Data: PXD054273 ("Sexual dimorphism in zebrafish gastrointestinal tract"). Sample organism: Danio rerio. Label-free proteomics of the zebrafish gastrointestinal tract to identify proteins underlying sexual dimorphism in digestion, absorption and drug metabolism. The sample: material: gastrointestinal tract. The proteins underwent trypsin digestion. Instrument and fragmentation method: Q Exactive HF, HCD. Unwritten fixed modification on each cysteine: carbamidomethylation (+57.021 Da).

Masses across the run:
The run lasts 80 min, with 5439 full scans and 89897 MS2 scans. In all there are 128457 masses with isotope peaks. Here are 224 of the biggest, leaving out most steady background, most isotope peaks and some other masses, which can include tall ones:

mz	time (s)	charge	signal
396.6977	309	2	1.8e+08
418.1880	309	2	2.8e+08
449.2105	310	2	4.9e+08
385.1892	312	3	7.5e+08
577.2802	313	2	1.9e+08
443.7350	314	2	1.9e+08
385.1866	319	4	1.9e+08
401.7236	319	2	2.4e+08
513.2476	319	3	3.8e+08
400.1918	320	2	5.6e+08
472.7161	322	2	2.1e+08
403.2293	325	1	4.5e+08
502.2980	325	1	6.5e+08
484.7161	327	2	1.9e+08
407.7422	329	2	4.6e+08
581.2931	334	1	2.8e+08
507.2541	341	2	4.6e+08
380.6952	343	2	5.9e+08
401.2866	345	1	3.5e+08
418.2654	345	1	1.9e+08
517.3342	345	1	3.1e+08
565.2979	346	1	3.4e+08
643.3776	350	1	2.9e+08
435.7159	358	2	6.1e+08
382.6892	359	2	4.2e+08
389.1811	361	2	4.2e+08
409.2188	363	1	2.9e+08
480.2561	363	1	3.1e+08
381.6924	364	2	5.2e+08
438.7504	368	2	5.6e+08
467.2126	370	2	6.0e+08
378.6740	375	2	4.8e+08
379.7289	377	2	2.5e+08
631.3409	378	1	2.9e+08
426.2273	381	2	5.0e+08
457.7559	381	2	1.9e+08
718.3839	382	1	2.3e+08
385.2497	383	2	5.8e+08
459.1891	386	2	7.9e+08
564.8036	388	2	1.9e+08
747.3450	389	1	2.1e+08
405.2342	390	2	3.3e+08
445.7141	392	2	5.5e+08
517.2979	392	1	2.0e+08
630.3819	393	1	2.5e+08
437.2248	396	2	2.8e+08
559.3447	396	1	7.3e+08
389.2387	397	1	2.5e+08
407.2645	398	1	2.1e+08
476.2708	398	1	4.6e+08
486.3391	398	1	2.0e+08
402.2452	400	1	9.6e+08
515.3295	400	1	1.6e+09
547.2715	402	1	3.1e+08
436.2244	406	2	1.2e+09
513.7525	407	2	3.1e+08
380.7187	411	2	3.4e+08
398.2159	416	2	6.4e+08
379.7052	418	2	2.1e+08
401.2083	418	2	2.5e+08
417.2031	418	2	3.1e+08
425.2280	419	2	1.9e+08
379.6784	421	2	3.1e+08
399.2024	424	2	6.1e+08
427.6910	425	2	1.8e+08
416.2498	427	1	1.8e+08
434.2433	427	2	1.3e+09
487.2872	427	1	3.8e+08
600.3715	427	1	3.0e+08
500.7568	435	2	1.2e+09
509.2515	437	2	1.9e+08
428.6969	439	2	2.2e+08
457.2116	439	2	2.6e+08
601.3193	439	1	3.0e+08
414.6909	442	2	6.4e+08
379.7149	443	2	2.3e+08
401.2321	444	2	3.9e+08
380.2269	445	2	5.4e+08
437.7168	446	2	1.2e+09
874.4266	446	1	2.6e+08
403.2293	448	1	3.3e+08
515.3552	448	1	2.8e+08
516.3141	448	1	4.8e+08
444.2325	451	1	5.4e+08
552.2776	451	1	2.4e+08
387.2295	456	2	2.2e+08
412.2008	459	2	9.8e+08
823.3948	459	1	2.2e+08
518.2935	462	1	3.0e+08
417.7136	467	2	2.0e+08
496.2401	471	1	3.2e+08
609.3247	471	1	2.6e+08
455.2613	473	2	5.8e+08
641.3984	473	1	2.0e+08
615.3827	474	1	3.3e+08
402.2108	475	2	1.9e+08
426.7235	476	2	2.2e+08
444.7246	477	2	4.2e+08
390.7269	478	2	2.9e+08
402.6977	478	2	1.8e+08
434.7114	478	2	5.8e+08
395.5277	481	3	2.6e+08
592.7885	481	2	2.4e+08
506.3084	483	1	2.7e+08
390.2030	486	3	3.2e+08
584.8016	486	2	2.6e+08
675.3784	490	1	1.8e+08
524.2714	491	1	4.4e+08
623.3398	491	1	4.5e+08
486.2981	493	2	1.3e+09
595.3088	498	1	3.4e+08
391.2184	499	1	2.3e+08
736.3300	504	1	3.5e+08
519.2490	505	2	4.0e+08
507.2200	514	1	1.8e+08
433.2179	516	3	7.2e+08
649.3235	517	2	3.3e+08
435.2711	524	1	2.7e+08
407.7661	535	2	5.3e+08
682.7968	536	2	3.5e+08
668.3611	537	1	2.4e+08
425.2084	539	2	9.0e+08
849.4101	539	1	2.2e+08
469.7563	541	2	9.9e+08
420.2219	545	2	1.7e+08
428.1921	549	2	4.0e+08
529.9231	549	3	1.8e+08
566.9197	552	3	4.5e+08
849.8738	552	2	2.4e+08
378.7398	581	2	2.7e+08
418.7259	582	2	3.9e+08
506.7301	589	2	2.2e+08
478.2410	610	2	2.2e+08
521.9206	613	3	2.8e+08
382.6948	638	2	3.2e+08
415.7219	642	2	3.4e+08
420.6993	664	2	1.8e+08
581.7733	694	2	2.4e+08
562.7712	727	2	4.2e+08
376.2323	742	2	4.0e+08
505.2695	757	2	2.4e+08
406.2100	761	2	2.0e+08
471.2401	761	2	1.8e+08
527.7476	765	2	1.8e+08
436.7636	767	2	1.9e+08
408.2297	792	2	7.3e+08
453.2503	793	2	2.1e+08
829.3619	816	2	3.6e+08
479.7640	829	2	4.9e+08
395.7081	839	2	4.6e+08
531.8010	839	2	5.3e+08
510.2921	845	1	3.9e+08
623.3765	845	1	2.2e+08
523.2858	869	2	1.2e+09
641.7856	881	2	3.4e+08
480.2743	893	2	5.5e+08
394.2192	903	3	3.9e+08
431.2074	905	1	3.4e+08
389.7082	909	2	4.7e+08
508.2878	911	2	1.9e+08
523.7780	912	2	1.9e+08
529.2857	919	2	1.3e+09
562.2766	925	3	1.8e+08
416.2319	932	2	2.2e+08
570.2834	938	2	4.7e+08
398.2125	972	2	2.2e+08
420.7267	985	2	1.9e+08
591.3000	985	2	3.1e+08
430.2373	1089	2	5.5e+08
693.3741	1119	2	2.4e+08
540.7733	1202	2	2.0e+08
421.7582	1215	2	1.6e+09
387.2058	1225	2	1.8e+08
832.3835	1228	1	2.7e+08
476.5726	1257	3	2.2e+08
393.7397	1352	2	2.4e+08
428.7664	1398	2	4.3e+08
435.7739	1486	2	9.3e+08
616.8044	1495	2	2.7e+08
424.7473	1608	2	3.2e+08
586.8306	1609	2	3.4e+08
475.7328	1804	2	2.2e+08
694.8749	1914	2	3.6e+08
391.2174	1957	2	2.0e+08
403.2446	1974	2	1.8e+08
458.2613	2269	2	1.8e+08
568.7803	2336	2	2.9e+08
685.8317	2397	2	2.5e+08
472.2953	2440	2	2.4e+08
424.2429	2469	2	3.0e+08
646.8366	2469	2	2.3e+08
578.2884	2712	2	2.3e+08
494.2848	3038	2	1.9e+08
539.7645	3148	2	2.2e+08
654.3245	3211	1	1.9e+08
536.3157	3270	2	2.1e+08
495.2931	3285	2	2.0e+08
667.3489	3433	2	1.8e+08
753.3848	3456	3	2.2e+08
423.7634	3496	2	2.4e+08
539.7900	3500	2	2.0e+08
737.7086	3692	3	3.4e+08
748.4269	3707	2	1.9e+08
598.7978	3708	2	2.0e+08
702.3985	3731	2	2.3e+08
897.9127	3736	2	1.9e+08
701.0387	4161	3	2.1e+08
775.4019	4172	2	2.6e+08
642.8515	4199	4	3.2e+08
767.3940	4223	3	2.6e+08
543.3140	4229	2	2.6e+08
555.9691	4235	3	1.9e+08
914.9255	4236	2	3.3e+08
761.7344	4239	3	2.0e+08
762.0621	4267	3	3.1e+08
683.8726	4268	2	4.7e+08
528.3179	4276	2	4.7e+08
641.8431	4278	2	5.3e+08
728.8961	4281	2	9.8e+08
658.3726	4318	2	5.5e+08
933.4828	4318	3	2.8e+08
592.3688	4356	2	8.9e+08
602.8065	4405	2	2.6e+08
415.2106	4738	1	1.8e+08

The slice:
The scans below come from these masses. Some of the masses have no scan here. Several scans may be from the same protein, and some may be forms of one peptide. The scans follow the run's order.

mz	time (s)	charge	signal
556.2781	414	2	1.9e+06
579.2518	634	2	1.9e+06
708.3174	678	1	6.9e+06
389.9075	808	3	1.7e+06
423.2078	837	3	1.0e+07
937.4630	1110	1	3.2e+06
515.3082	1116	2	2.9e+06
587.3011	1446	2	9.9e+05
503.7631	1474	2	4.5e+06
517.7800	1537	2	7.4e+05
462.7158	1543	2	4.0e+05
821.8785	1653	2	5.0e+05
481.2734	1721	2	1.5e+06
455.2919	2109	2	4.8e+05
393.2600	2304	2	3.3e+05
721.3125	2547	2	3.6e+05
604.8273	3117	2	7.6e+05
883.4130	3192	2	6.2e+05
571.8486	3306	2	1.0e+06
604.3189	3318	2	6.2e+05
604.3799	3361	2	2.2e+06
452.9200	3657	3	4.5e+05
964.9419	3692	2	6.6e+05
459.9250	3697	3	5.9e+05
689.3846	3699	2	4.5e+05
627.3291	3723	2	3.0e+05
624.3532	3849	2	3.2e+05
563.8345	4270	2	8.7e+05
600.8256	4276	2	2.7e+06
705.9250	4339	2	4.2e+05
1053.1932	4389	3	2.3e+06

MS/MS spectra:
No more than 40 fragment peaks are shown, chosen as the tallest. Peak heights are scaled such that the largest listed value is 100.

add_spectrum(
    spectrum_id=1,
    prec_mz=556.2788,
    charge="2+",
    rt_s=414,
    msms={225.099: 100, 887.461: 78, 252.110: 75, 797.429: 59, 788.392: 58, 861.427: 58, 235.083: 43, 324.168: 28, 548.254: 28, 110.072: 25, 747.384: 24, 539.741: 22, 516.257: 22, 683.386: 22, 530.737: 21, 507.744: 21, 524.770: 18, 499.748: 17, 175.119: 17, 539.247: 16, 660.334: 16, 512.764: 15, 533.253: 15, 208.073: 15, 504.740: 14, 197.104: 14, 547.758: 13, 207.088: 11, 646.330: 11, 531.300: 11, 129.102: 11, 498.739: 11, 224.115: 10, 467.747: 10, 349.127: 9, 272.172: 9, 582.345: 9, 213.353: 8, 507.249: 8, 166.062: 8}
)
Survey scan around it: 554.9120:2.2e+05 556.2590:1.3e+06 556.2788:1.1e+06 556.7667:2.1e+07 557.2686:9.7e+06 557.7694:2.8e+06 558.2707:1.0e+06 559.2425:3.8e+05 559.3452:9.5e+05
Peak annotations: 225.099 -> b2; 887.461 -> y7; 788.392 -> y6; 324.168 -> b3; 110.072 -> H immonium; 175.119 -> y1; 660.334 -> y5; 512.764 -> y8²⁺; 197.104 -> a2; 207.088 -> b2-H2O
Peptide call: SHVQEVQER
Match confidence: near certain

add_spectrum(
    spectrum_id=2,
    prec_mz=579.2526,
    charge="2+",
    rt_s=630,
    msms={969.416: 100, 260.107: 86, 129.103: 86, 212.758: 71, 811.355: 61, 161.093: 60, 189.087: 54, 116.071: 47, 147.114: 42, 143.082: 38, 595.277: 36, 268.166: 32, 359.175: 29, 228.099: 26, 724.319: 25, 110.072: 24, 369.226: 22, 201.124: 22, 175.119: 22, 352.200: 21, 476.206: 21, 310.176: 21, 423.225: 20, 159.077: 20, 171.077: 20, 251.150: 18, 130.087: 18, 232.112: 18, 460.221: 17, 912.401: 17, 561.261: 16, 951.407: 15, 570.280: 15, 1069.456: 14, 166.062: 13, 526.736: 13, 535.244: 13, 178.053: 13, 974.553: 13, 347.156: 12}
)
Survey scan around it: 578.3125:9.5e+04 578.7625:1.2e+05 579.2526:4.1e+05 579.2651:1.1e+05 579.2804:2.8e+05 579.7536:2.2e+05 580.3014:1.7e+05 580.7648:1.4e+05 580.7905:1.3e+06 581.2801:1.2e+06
Peak annotations: 969.416 -> y9; 129.103 -> y1-H2O; 811.355 -> y7; 161.093 -> a2; 189.087 -> b2; 147.114 -> y1; 595.277 -> y5; 228.099 -> b3-H2O; 724.319 -> y6; 476.206 -> y9-H2O²⁺; 423.225 -> y3; 159.077 -> int. TG; 171.077 -> b2-H2O; 130.087 -> y1-NH3; 912.401 -> y8; 951.407 -> y9-H2O; 526.736 -> y10-H2O²⁺; 347.156 -> b4
Peptide call: STGTSEGDFEK
Match confidence: near certain

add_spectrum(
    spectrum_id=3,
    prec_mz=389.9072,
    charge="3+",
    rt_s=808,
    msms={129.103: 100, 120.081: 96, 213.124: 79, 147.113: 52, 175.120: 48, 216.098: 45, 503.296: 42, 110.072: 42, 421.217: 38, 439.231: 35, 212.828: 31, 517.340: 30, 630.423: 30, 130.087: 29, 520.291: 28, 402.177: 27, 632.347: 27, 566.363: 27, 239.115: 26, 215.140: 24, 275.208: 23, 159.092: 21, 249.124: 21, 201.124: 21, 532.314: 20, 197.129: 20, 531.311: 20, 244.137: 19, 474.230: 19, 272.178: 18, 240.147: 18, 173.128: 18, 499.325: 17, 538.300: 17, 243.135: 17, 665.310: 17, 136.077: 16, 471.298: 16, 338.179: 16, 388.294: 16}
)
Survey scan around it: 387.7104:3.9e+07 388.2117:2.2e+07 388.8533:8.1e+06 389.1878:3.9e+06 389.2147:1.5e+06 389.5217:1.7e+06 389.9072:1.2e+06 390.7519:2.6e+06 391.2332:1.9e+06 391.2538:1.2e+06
Peak annotations: 129.103 -> y1-H2O; 147.113 -> y1; 110.072 -> H immonium; 421.217 -> b4-H2O; 439.231 -> b4; 517.340 -> y4; 630.423 -> y5; 130.087 -> y1-NH3; 520.291 -> b5-H2O; 239.115 -> b2; 275.208 -> y2; 499.325 -> y4-H2O; 538.300 -> b5; 338.179 -> b3; 388.294 -> y3
Peptide call: HTVTVLEIKK
Match confidence: near certain

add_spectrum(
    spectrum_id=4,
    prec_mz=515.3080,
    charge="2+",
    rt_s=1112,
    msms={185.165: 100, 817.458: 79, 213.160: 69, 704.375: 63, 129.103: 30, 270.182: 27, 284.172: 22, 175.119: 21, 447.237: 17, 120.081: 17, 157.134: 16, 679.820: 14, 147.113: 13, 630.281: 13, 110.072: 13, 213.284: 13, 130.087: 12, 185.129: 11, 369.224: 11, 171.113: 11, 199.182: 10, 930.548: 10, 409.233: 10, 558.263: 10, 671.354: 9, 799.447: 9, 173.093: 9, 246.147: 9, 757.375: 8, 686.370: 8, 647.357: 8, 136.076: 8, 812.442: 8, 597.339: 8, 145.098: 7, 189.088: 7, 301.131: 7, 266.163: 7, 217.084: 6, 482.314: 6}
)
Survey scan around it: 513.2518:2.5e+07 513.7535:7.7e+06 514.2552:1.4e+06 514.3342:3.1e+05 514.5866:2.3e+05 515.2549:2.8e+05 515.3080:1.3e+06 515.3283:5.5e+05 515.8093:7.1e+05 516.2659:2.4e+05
Peak annotations: 185.165 -> a2; 817.458 -> y7; 213.160 -> b2; 704.375 -> y6; 129.103 -> y1-H2O; 284.172 -> y2; 447.237 -> y3; 147.113 -> y1; 110.072 -> H immonium; 130.087 -> y1-NH3; 171.113 -> int. IG; 930.548 -> y8; 409.233 -> y7²⁺; 799.447 -> y7-H2O; 686.370 -> y6-H2O; 647.357 -> y5; 136.076 -> Y immonium; 301.131 -> int. YH; 266.163 -> y2-H2O
Peptide call: VLIGTVYHK
Match confidence: near certain

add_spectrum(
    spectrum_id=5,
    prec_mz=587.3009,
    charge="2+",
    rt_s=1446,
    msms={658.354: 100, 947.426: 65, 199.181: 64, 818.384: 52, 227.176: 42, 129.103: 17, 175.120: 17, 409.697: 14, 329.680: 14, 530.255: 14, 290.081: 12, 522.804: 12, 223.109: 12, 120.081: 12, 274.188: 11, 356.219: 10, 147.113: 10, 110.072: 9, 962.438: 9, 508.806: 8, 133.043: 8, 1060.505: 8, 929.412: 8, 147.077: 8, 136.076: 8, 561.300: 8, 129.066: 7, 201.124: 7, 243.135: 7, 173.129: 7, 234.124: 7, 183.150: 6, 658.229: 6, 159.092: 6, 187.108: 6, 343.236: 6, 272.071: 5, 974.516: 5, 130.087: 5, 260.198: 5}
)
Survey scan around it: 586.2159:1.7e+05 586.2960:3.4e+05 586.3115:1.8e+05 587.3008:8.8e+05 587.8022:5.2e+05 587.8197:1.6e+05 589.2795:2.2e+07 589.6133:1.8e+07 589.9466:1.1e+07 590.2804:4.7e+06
Peak annotations: 658.354 -> y6; 947.426 -> y8; 199.181 -> a2; 818.384 -> y7; 227.176 -> b2; 175.120 -> y1; 409.697 -> y7²⁺; 329.680 -> y6²⁺; 290.081 -> int. EC; 274.188 -> y2; 356.219 -> b3; 133.043 -> C(cam) immonium; 1060.505 -> y9; 929.412 -> y8-H2O; 561.300 -> y5; 243.135 -> int. LE; 272.071 -> int. EC-H2O
Peptide call: LLECPSAEVR
Match confidence: near certain

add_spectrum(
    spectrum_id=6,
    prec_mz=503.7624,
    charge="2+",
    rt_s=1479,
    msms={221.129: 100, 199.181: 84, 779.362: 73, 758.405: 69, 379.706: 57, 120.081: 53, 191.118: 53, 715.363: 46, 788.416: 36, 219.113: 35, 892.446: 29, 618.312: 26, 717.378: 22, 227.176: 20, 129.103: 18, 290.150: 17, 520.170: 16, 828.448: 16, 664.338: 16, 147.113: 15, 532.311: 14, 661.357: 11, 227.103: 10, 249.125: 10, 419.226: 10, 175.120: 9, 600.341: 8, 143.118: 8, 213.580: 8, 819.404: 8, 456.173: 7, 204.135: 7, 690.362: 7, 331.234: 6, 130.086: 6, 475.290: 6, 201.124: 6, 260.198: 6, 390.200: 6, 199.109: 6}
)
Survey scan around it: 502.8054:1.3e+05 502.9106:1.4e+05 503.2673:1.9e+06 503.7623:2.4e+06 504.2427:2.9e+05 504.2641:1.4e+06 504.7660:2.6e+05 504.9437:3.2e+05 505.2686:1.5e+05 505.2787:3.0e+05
Peak annotations: 120.081 -> F immonium; 191.118 -> a2; 788.416 -> y7; 219.113 -> b2; 618.312 -> y5; 717.378 -> y6; 129.103 -> y1-H2O; 290.150 -> b3; 147.113 -> y1; 130.086 -> y1-NH3; 390.200 -> y3
Peptide call: AFAVIDQDK
Match confidence: near certain

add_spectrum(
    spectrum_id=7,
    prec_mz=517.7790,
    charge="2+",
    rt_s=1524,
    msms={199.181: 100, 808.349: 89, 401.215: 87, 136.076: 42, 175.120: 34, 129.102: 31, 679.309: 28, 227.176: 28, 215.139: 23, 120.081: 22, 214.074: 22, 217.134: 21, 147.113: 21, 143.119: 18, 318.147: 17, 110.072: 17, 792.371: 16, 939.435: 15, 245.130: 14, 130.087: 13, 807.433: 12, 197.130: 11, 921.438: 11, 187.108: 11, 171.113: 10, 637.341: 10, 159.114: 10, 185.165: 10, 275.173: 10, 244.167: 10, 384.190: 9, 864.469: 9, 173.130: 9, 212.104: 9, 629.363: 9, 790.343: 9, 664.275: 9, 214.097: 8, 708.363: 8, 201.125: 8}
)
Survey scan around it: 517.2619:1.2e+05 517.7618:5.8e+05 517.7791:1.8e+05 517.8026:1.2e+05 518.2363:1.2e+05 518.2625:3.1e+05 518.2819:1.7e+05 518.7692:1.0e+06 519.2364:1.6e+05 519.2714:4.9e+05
Peak annotations: 136.076 -> Y immonium; 129.102 -> y1-H2O; 215.139 -> a2; 147.113 -> y1; 130.087 -> y1-NH3; 244.167 -> y2; 629.363 -> y6
Peptide call: EIYTNLGPK
Match confidence: very likely

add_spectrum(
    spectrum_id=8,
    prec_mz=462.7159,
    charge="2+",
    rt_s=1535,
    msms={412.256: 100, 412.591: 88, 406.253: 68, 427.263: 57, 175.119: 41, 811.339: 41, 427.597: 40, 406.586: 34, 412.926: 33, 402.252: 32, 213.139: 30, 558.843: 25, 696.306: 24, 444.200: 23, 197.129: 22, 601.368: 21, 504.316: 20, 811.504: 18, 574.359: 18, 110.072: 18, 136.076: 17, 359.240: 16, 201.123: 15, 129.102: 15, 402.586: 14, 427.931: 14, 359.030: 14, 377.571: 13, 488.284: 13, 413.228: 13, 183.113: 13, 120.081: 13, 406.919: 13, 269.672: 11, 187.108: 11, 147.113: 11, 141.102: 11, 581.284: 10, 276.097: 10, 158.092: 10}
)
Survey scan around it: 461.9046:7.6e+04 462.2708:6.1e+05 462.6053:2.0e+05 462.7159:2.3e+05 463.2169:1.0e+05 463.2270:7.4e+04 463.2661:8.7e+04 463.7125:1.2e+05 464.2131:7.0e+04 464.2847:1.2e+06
Peak annotations: 175.119 -> y1; 811.339 -> y6; 696.306 -> y5; 201.123 -> a2; 120.081 -> F immonium; 581.284 -> y4; 158.092 -> y1-NH3
Peptide call: LDDCFVR
Match confidence: near certain

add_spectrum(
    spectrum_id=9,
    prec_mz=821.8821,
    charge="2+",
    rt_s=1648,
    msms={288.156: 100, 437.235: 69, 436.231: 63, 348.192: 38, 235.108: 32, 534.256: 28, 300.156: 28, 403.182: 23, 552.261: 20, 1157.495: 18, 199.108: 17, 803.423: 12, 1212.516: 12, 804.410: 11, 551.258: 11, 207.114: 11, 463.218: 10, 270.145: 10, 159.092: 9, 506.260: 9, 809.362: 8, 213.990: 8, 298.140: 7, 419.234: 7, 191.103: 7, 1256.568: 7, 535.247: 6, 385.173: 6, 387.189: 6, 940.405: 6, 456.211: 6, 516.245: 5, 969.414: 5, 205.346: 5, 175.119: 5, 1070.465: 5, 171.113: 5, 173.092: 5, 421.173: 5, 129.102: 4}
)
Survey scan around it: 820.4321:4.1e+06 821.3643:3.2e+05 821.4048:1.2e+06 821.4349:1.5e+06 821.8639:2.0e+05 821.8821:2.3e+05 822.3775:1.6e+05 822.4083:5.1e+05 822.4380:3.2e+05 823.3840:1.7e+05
Peak annotations: 288.156 -> a3; 1157.495 -> y11; 298.140 -> b3-H2O; 1256.568 -> y12; 387.189 -> b4; 969.414 -> y9; 1070.465 -> y10; 129.102 -> y1-H2O
Peptide call: ESVAVSTGTSEGDFEK
Match confidence: likely

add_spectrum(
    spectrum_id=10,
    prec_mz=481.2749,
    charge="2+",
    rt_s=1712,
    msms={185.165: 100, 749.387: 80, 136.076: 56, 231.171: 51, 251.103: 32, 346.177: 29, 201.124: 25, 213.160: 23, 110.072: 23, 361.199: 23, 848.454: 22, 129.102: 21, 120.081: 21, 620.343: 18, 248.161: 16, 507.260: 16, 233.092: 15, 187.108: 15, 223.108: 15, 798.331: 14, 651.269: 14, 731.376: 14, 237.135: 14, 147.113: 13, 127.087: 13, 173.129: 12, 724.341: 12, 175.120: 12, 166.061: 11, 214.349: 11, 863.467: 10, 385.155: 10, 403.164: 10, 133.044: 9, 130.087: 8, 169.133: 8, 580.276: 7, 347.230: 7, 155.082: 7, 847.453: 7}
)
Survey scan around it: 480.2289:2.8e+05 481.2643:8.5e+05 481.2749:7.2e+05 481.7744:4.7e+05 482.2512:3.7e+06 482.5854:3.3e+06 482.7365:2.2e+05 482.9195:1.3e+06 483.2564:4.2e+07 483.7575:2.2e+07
Peak annotations: 185.165 -> a2; 749.387 -> y6; 213.160 -> b2; 848.454 -> y7; 129.102 -> y1-H2O; 620.343 -> y5; 248.161 -> y2; 507.260 -> y4; 731.376 -> y6-H2O; 147.113 -> y1; 385.155 -> int. ELC-H2O; 403.164 -> int. ELC; 133.044 -> C(cam) immonium; 130.087 -> y1-NH3; 347.230 -> y3
Peptide call: LVELCVTK
Match confidence: near certain

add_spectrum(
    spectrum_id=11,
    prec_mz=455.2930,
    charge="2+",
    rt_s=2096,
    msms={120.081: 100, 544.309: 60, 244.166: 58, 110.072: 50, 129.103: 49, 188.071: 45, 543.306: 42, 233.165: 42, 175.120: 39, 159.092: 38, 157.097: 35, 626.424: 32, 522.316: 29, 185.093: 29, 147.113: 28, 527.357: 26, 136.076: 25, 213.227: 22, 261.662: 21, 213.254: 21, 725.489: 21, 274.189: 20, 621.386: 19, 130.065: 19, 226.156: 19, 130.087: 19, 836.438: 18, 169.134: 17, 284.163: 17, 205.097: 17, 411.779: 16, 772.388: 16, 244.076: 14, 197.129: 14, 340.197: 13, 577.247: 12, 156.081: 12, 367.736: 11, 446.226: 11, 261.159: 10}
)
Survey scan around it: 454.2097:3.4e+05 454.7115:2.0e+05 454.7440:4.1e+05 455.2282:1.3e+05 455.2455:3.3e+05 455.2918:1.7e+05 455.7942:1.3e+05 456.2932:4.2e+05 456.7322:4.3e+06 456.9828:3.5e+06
Peak annotations: 244.166 -> y2; 129.103 -> y1-H2O; 157.097 -> a2; 626.424 -> y6; 185.093 -> b2; 147.113 -> y1; 527.357 -> y5; 725.489 -> y7; 226.156 -> y2-H2O; 130.087 -> y1-NH3; 284.163 -> b3; 411.779 -> y8²⁺
Peptide call: SPVVGILPK
Match confidence: near certain

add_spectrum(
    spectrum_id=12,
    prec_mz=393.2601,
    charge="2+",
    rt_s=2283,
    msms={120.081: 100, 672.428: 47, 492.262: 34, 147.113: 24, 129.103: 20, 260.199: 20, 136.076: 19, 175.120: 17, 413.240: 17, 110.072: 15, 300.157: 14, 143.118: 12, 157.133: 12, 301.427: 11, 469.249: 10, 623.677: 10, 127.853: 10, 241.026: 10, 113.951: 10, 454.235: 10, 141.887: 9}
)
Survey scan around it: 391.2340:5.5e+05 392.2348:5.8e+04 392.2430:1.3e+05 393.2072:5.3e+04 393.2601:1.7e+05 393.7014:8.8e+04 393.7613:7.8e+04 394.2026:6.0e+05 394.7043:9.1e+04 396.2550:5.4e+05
Peak annotations: no ion series assigned
Peptide call: unidentified

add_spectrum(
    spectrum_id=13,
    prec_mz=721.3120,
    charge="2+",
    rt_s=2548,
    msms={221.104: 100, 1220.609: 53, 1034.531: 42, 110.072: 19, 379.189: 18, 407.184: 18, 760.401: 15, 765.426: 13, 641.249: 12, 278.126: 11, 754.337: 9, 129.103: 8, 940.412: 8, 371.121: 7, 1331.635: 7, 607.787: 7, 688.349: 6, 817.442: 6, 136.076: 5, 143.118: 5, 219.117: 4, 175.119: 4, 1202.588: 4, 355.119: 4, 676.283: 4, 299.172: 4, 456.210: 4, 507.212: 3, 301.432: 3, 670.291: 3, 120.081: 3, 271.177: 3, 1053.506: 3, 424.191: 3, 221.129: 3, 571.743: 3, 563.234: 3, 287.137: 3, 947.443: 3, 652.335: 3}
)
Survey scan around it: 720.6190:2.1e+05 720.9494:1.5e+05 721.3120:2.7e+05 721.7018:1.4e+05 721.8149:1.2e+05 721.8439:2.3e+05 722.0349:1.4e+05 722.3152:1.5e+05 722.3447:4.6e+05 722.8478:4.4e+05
Peak annotations: 110.072 -> H immonium; 641.249 -> y6; 754.337 -> y7; 940.412 -> y8; 371.121 -> b4-H2O; 670.291 -> b6-H2O; 1053.506 -> y9; 424.191 -> y4; 287.137 -> y3
Peptide call: ESGDLWIGCHPNG
Match confidence: toss-up
Runners-up: ESGDLWLGCHPNG, toss-up
I/L variants: identical fragment masses.

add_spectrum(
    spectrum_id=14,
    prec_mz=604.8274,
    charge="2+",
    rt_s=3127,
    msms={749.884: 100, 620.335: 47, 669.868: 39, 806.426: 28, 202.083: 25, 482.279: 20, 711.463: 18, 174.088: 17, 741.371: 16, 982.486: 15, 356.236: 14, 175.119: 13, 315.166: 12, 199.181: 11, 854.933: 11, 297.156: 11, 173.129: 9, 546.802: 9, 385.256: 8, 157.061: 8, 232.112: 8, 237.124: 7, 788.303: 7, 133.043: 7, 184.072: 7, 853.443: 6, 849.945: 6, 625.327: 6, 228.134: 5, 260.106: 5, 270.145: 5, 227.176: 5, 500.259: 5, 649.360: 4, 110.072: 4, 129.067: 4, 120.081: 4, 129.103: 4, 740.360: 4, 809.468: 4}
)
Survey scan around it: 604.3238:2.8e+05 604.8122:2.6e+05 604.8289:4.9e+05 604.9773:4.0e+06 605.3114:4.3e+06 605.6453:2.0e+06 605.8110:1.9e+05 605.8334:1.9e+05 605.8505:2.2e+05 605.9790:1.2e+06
Peak annotations: 982.486 -> y8; 175.119 -> y1; 199.181 -> a2; 853.443 -> y7; 625.327 -> y5; 227.176 -> b2; 740.360 -> y6
Peptide call: IIELDTYVSR
Match confidence: very likely

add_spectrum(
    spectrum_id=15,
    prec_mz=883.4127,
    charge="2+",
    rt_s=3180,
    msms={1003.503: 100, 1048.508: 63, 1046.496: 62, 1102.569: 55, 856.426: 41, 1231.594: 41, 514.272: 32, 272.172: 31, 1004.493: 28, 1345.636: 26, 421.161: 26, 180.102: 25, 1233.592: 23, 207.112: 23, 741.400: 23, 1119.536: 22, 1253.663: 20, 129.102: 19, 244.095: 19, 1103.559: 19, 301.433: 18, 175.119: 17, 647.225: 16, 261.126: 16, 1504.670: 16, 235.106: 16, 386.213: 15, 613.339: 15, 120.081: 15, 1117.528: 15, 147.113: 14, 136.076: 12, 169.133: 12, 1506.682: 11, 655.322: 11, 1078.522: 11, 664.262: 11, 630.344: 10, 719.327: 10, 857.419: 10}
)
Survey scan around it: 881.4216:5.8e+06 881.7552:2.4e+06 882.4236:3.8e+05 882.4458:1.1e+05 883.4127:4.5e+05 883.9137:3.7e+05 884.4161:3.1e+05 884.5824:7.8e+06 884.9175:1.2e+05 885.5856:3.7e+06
Peak annotations: 1003.503 -> y8; 1102.569 -> y9; 856.426 -> y7; 1231.594 -> y10; 514.272 -> y4; 272.172 -> y2; 1345.636 -> y11; 207.112 -> a2; 741.400 -> y6; 244.095 -> int. EN; 175.119 -> y1; 647.225 -> b6-NH3; 235.106 -> b2; 386.213 -> y3; 613.339 -> y5; 120.081 -> F immonium; 664.262 -> b6
Peptide call: SFGENEVFDQVQNPR
Match confidence: near certain

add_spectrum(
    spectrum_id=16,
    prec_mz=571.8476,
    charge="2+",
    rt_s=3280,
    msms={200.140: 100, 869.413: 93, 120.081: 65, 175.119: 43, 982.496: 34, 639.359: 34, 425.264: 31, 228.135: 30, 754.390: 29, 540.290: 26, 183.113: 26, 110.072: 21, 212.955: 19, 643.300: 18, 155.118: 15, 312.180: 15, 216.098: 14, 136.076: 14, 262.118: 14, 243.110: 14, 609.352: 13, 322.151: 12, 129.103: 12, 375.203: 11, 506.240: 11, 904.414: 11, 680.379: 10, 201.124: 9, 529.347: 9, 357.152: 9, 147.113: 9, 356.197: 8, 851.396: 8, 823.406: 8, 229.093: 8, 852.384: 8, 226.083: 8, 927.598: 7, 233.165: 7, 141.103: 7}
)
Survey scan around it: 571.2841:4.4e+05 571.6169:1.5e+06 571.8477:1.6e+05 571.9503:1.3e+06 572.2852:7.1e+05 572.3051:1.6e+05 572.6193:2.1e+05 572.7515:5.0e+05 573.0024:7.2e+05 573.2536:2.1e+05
Peak annotations: 175.119 -> y1; 216.098 -> b2; 529.347 -> y5; 927.598 -> y9
Peptide call: SQLATIVLAAR
Match confidence: toss-up
Runners-up: VTSLNVGAIIR, long shot
More than one peptide fits the precursor and some of the fragments.

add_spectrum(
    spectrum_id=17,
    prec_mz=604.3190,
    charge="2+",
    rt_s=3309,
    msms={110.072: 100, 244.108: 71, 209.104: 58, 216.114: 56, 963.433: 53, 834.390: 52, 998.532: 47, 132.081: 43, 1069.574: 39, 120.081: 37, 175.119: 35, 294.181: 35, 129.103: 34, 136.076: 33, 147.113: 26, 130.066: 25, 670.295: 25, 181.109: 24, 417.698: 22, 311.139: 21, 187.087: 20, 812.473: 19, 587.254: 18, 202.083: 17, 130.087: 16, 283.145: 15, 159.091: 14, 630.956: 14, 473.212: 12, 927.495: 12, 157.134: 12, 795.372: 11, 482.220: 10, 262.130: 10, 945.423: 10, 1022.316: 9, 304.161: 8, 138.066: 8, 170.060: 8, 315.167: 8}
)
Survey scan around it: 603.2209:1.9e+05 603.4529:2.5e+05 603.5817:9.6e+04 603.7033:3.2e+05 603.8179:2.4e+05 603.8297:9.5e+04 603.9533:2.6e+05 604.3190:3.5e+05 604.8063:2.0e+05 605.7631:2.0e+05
Peak annotations: 110.072 -> H immonium; 209.104 -> b2; 998.532 -> y8; 1069.574 -> y9; 120.081 -> F immonium; 175.119 -> y1; 136.076 -> Y immonium; 181.109 -> a2; 812.473 -> y6; 927.495 -> y7; 262.130 -> b3-H2O
Peptide call: HAADYFTLLR selected as M+1
Match confidence: near certain

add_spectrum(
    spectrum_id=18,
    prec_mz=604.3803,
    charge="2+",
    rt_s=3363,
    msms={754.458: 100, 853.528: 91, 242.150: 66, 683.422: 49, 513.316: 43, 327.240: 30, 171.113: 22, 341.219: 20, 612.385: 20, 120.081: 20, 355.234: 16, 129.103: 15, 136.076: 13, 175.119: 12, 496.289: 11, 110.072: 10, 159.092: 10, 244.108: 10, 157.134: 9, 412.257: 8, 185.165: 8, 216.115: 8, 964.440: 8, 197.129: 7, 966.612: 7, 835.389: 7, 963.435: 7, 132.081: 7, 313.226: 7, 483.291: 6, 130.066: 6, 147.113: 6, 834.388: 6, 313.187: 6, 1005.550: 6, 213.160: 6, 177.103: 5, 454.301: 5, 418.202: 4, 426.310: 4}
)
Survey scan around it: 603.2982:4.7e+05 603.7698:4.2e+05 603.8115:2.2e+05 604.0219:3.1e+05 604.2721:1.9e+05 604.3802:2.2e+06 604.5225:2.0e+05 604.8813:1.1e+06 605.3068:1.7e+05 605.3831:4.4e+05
Peak annotations: 754.458 -> y7; 853.528 -> y8; 242.150 -> b3; 683.422 -> y6; 513.316 -> y4; 327.240 -> a4; 171.113 -> b2; 341.219 -> int. GAIV; 612.385 -> y5; 355.234 -> b4; 175.119 -> y1; 496.289 -> y4-NH3; 185.165 -> int. IV-CO; 197.129 -> int. VP; 966.612 -> y9; 213.160 -> int. IV; 454.301 -> b5; 426.310 -> a5
Peptide call: LGAIVAAVPQIR
Match confidence: near certain

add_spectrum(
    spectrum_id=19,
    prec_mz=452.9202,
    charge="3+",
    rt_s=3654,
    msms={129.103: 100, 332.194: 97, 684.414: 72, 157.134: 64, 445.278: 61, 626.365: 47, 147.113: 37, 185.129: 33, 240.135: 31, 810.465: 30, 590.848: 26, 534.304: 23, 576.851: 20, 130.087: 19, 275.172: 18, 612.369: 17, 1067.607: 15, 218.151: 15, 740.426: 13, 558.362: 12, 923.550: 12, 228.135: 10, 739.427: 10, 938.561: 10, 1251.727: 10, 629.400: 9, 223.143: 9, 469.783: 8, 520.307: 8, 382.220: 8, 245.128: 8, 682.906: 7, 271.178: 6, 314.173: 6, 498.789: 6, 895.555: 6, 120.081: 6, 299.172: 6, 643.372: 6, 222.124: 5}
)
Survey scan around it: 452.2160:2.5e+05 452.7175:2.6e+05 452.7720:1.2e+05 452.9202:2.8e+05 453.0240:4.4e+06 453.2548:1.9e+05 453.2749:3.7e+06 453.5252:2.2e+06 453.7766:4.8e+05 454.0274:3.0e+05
Peak annotations: 740.426 -> y6; 520.307 -> y9²⁺; 120.081 -> F immonium; 643.372 -> y5
Peptide call: IM[Oxidation]GVSLPLFHAR
Match confidence: very likely

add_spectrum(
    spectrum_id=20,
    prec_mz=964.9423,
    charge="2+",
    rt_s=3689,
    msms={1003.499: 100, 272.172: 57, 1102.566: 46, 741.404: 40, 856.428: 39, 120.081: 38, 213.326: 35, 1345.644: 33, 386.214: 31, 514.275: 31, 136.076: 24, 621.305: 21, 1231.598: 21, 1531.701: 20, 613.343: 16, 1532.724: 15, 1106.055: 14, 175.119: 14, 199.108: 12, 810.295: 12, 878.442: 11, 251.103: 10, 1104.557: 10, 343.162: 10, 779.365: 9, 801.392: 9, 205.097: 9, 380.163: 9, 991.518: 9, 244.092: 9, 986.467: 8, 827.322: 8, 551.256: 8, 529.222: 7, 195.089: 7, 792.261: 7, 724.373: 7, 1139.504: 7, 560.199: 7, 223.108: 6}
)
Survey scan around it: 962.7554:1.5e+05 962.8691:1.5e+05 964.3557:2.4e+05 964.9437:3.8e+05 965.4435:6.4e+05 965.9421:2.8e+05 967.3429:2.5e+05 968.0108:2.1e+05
Against scan 15, the neutral mass is about 163.06 Da heavier. Shared peaks include scan 15's y4, y5, y6, y7, y8, y9, y10 and y11. Moved by the same mass: that scan's b6 to 827.322 (b7 here).
Peak annotations: 1003.499 -> y8; 272.172 -> y2; 1102.566 -> y9; 741.404 -> y6; 856.428 -> y7; 120.081 -> F immonium; 1345.644 -> y11; 386.214 -> y3; 514.275 -> y4; 136.076 -> Y immonium; 1231.598 -> y10; 613.343 -> y5; 175.119 -> y1; 810.295 -> b7-NH3; 251.103 -> b2; 343.162 -> int. NEV; 205.097 -> int. FG; 380.163 -> b3-H2O; 244.092 -> int. EN; 986.467 -> y8-NH3; 827.322 -> b7; 724.373 -> y6-NH3; 223.108 -> a2
Peptide call: YSFGENEVFDQVQNPR
Match confidence: near certain

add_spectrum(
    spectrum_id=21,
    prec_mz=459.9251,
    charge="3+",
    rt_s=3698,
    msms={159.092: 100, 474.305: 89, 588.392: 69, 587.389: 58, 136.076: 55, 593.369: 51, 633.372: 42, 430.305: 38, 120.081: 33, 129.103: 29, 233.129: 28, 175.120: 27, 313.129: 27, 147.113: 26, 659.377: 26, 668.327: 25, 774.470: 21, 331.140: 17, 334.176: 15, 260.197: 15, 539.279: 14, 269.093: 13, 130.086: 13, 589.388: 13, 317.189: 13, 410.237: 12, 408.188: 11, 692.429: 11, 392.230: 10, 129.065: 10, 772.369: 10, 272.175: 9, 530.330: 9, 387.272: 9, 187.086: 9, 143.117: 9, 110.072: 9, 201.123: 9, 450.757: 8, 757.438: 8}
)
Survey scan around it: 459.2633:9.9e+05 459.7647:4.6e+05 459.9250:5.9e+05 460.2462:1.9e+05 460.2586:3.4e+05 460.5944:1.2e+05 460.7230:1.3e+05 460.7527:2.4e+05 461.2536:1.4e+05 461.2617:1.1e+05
Peak annotations: 136.076 -> Y immonium; 593.369 -> y5; 430.305 -> y4; 129.103 -> y1-H2O; 147.113 -> y1; 668.327 -> b6-H2O; 334.176 -> int. YGL; 260.197 -> y2; 539.279 -> b5-H2O; 130.086 -> y1-NH3; 410.237 -> b4-H2O; 692.429 -> y6
Peptide call: EGKLEEVYGLLK
Match confidence: very likely

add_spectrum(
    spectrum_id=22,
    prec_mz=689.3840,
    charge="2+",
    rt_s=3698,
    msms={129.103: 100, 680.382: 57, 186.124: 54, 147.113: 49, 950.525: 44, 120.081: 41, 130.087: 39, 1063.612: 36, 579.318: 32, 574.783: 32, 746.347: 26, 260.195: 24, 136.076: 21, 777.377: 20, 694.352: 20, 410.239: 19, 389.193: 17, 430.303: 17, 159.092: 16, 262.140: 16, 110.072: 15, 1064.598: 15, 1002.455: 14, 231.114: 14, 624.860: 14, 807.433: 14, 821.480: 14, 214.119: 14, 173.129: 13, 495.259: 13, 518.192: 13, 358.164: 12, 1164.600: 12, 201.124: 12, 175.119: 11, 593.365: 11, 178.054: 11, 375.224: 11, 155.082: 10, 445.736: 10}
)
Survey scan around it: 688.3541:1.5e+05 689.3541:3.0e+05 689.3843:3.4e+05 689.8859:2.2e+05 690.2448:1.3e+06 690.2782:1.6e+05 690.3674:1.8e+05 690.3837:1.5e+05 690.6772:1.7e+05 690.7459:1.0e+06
The same neutral mass as scan 21, in a different charge state and at about the same time. Shared peaks include that scan's y1, y2, y4 and y5.
Peak annotations: 129.103 -> y1-H2O; 680.382 -> precursor-H2O²⁺; 147.113 -> y1; 950.525 -> y8; 130.087 -> y1-NH3; 1063.612 -> y9; 260.195 -> y2; 136.076 -> Y immonium; 410.239 -> b4-H2O; 430.303 -> y4; 624.860 -> y11²⁺; 821.480 -> y7; 358.164 -> int. EEV; 593.365 -> y5
Peptide call: EGKLEEVYGLLK
Match confidence: near certain

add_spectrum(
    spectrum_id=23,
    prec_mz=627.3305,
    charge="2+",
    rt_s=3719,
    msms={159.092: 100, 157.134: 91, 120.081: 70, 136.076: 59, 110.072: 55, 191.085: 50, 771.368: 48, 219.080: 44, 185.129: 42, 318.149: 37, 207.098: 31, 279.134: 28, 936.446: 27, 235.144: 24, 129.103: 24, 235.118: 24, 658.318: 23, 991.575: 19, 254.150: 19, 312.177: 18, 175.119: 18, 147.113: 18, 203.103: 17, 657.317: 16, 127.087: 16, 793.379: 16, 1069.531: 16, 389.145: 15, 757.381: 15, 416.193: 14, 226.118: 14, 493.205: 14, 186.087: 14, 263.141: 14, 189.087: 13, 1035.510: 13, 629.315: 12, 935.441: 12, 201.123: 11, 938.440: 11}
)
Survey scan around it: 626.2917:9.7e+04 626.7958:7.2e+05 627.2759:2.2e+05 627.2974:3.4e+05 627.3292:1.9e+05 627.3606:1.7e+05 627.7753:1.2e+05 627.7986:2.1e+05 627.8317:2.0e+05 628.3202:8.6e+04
Peak annotations: no ion series assigned
Peptide call: not identified

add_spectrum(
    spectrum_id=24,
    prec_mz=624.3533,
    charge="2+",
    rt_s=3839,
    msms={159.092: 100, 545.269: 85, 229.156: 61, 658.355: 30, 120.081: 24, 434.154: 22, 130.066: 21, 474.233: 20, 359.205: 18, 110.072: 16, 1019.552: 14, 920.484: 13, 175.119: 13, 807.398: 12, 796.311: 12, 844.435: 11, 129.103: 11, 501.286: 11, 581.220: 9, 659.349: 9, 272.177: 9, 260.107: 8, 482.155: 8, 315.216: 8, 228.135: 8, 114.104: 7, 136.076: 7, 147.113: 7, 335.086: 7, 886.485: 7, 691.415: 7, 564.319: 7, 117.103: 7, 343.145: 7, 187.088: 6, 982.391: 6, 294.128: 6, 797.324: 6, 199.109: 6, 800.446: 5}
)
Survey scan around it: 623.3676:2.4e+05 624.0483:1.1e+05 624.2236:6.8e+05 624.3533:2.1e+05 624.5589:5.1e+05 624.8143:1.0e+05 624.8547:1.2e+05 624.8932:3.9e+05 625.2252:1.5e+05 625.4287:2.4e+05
Peak annotations: 229.156 -> y2; 110.072 -> H immonium; 1019.552 -> b10; 920.484 -> b9; 807.398 -> b8; 564.319 -> b5
Peptide call: LAIEHGADLVPI
Match confidence: likely

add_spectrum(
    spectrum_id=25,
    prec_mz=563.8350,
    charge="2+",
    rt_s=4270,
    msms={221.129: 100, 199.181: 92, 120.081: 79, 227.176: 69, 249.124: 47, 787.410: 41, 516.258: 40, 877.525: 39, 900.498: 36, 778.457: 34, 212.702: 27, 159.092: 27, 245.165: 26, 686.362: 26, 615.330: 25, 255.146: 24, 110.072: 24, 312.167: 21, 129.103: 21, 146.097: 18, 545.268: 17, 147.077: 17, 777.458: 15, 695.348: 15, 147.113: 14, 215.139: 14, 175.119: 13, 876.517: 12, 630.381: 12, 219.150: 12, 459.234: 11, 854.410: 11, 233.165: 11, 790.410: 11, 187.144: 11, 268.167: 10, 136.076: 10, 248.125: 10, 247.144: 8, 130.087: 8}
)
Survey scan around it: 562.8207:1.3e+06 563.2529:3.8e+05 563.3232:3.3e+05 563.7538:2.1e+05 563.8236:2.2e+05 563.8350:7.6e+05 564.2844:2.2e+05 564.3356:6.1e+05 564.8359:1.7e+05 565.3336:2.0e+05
Peak annotations: 199.181 -> a2; 120.081 -> F immonium; 227.176 -> b2; 787.410 -> y8; 516.258 -> y5; 900.498 -> y9; 686.362 -> y7; 615.330 -> y6; 255.146 -> y2; 110.072 -> H immonium; 312.167 -> y3; 215.139 -> int. LT; 459.234 -> y4; 187.144 -> int. LT-CO
Peptide call: LLLTAVGFGHV
Match confidence: near certain

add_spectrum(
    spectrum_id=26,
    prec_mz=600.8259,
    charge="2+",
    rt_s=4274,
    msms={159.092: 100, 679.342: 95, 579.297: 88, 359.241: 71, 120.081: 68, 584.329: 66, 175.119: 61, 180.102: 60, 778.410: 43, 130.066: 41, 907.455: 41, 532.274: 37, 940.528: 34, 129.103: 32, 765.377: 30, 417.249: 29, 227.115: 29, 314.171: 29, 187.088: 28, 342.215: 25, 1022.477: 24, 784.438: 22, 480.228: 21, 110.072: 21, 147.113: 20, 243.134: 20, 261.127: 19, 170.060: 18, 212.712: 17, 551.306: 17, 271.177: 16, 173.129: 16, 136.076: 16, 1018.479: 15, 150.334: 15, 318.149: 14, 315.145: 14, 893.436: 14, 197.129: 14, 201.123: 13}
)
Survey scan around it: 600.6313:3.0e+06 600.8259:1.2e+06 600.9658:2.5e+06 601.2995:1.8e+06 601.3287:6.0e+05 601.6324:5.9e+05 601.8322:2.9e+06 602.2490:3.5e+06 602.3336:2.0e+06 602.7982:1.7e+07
Peak annotations: 120.081 -> F immonium; 940.528 -> y9; 227.115 -> y2; 784.438 -> y7; 110.072 -> H immonium; 261.127 -> b2; 318.149 -> b3; 197.129 -> b2-CH4SO
Peptide call: IM[Oxidation]GVSLPLFHA
Match confidence: likely

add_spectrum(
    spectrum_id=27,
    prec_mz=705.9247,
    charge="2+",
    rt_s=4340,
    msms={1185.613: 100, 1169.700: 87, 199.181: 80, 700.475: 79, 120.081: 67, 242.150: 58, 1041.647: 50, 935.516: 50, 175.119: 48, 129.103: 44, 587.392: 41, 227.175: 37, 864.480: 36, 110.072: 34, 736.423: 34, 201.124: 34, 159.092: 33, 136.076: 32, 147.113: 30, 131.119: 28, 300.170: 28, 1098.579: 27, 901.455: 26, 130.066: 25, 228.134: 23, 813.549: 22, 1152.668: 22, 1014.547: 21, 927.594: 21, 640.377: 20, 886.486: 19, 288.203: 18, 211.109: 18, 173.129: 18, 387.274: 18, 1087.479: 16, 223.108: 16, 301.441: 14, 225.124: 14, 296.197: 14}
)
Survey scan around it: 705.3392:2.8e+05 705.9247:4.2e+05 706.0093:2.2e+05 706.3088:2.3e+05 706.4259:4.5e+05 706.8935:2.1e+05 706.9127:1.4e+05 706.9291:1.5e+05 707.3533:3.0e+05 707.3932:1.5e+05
Peak annotations: 1169.700 -> y10; 700.475 -> y6; 242.150 -> b2; 1041.647 -> y9; 175.119 -> y1; 587.392 -> y5; 813.549 -> y7; 1152.668 -> y10-NH3; 927.594 -> y8; 640.377 -> y11-H2O²⁺; 288.203 -> y2; 387.274 -> y3; 225.124 -> b2-NH3
Peptide call: IQQNNILSIVLR
Match confidence: near certain

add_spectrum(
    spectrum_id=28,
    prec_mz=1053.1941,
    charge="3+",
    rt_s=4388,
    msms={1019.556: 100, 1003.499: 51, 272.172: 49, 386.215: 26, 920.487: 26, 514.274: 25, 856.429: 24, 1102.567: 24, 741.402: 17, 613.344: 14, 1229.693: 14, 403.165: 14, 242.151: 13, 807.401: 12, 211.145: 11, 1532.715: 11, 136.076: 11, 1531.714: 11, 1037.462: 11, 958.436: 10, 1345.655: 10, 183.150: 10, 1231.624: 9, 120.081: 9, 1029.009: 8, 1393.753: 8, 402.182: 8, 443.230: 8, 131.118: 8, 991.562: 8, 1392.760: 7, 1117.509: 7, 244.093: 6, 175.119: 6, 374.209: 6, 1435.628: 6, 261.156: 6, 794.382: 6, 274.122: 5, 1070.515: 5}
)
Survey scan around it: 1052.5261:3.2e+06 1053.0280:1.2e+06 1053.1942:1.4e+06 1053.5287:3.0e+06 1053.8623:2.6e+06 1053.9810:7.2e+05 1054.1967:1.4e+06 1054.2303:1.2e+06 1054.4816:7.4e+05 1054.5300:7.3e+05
Compared with scan 20, the neutral mass is about 1228.69 Da heavier. The peaks in common include that scan's y3, y4, y5, y6, y7, y8, y9 and y11.
Peak annotations: 1019.556 -> b10; 1003.499 -> y8; 272.172 -> y2; 386.215 -> y3; 920.487 -> b9; 514.274 -> y4; 856.429 -> y7; 1102.567 -> y9; 741.402 -> y6; 613.344 -> y5; 1229.693 -> b12; 807.401 -> b8; 211.145 -> int. PI; 1532.715 -> y13+i; 136.076 -> Y immonium; 1531.714 -> y13; 1345.655 -> y11; 183.150 -> int. PI-CO; 120.081 -> F immonium; 1393.753 -> b13+i; 991.562 -> a10; 1392.760 -> b13; 244.093 -> int. EN; 175.119 -> y1; 374.209 -> int. PIY
Peptide call: LAIEHGADLVPIYSFGENEVFDQVQNPR
Match confidence: near certain

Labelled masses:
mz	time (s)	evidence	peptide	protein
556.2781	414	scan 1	SHVQEVQER	usp9
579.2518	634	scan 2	STGTSEGDFEK	gmpr2
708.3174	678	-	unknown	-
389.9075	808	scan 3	HTVTVLEIKK	pon1
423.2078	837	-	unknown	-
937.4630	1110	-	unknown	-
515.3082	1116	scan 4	VLIGTVYHK	pon1
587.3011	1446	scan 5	LLECPSAEVR	usp9
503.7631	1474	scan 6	AFAVIDQDK	a variant or close relative of pvalb2
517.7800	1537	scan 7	EIYTNLGPK	usp9
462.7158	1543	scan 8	LDDCFVR	aldh3b1
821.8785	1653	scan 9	ESVAVSTGTSEGDFEK (uncertain)	gmpr2, if the peptide is right
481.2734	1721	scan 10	LVELCVTK	usp9
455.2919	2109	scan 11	SPVVGILPK	enpp5
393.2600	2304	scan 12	unknown	-
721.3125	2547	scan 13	ESGDLWIGCHPNG (I or L uncertain)	pon1
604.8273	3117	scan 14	IIELDTYVSR	enpp5
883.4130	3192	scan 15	SFGENEVFDQVQNPR	mogat2
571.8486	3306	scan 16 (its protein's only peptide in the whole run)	SQLATIVLAAR (uncertain)	tmem165, if the peptide is right (rests on one peptide)
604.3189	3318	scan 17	HAADYFTLLR selected as M+1	usp9
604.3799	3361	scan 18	LGAIVAAVPQIR	gmpr2
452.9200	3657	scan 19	IM[Oxidation]GVSLPLFHAR	mogat2
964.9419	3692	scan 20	YSFGENEVFDQVQNPR	mogat2
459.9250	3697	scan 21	EGKLEEVYGLLK	enpp5
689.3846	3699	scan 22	EGKLEEVYGLLK	enpp5
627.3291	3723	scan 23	unknown	-
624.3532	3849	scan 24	LAIEHGADLVPI (uncertain)	mogat2, if the peptide is right
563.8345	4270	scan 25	LLLTAVGFGHV	usp9
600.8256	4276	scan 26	IM[Oxidation]GVSLPLFHA (uncertain)	mogat2, if the peptide is right
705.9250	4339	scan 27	IQQNNILSIVLR	usp9
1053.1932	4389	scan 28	LAIEHGADLVPIYSFGENEVFDQVQNPR	mogat2

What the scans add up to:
- Scans 1, 5, 7, 10, 17, 25 and 27: 7 peptides of ubiquitinyl hydrolase 1 (usp9, A0A8M2BF50). These scans cover residues 155-162, 390-401, 649-657, 795-803, 1157-1167, 1375-1384 and 2107-2116 of its 2594 residues.
- Scans 2 and 18: 2 peptides of GMP reductase (gmpr2, Q1RLT1). These scans cover residues 102-124 of its 348 residues. Scan 9 may belong here too.
- Scans 3, 4 and 13: 3 peptides of Paraoxonase (pon1, Q66JN5). These scans cover residues 243-252, 276-288 and 341-349 of its 356 residues.
- Scans 11, 14, 21 and 22: 3 peptides of Ectonucleotide pyrophosphatase/phosphodiesterase family member 5 isoform X1 (enpp5, A0ACD6B7X4). These scans cover residues 251-260 and 269-289 of its 473 residues.
- Scans 15, 19, 20 and 28: 4 peptides of Acyltransferase (mogat2, F1R0E7). These scans cover residues 246-273 and 287-298 of its 368 residues. Scans 24 and 26 may belong here too.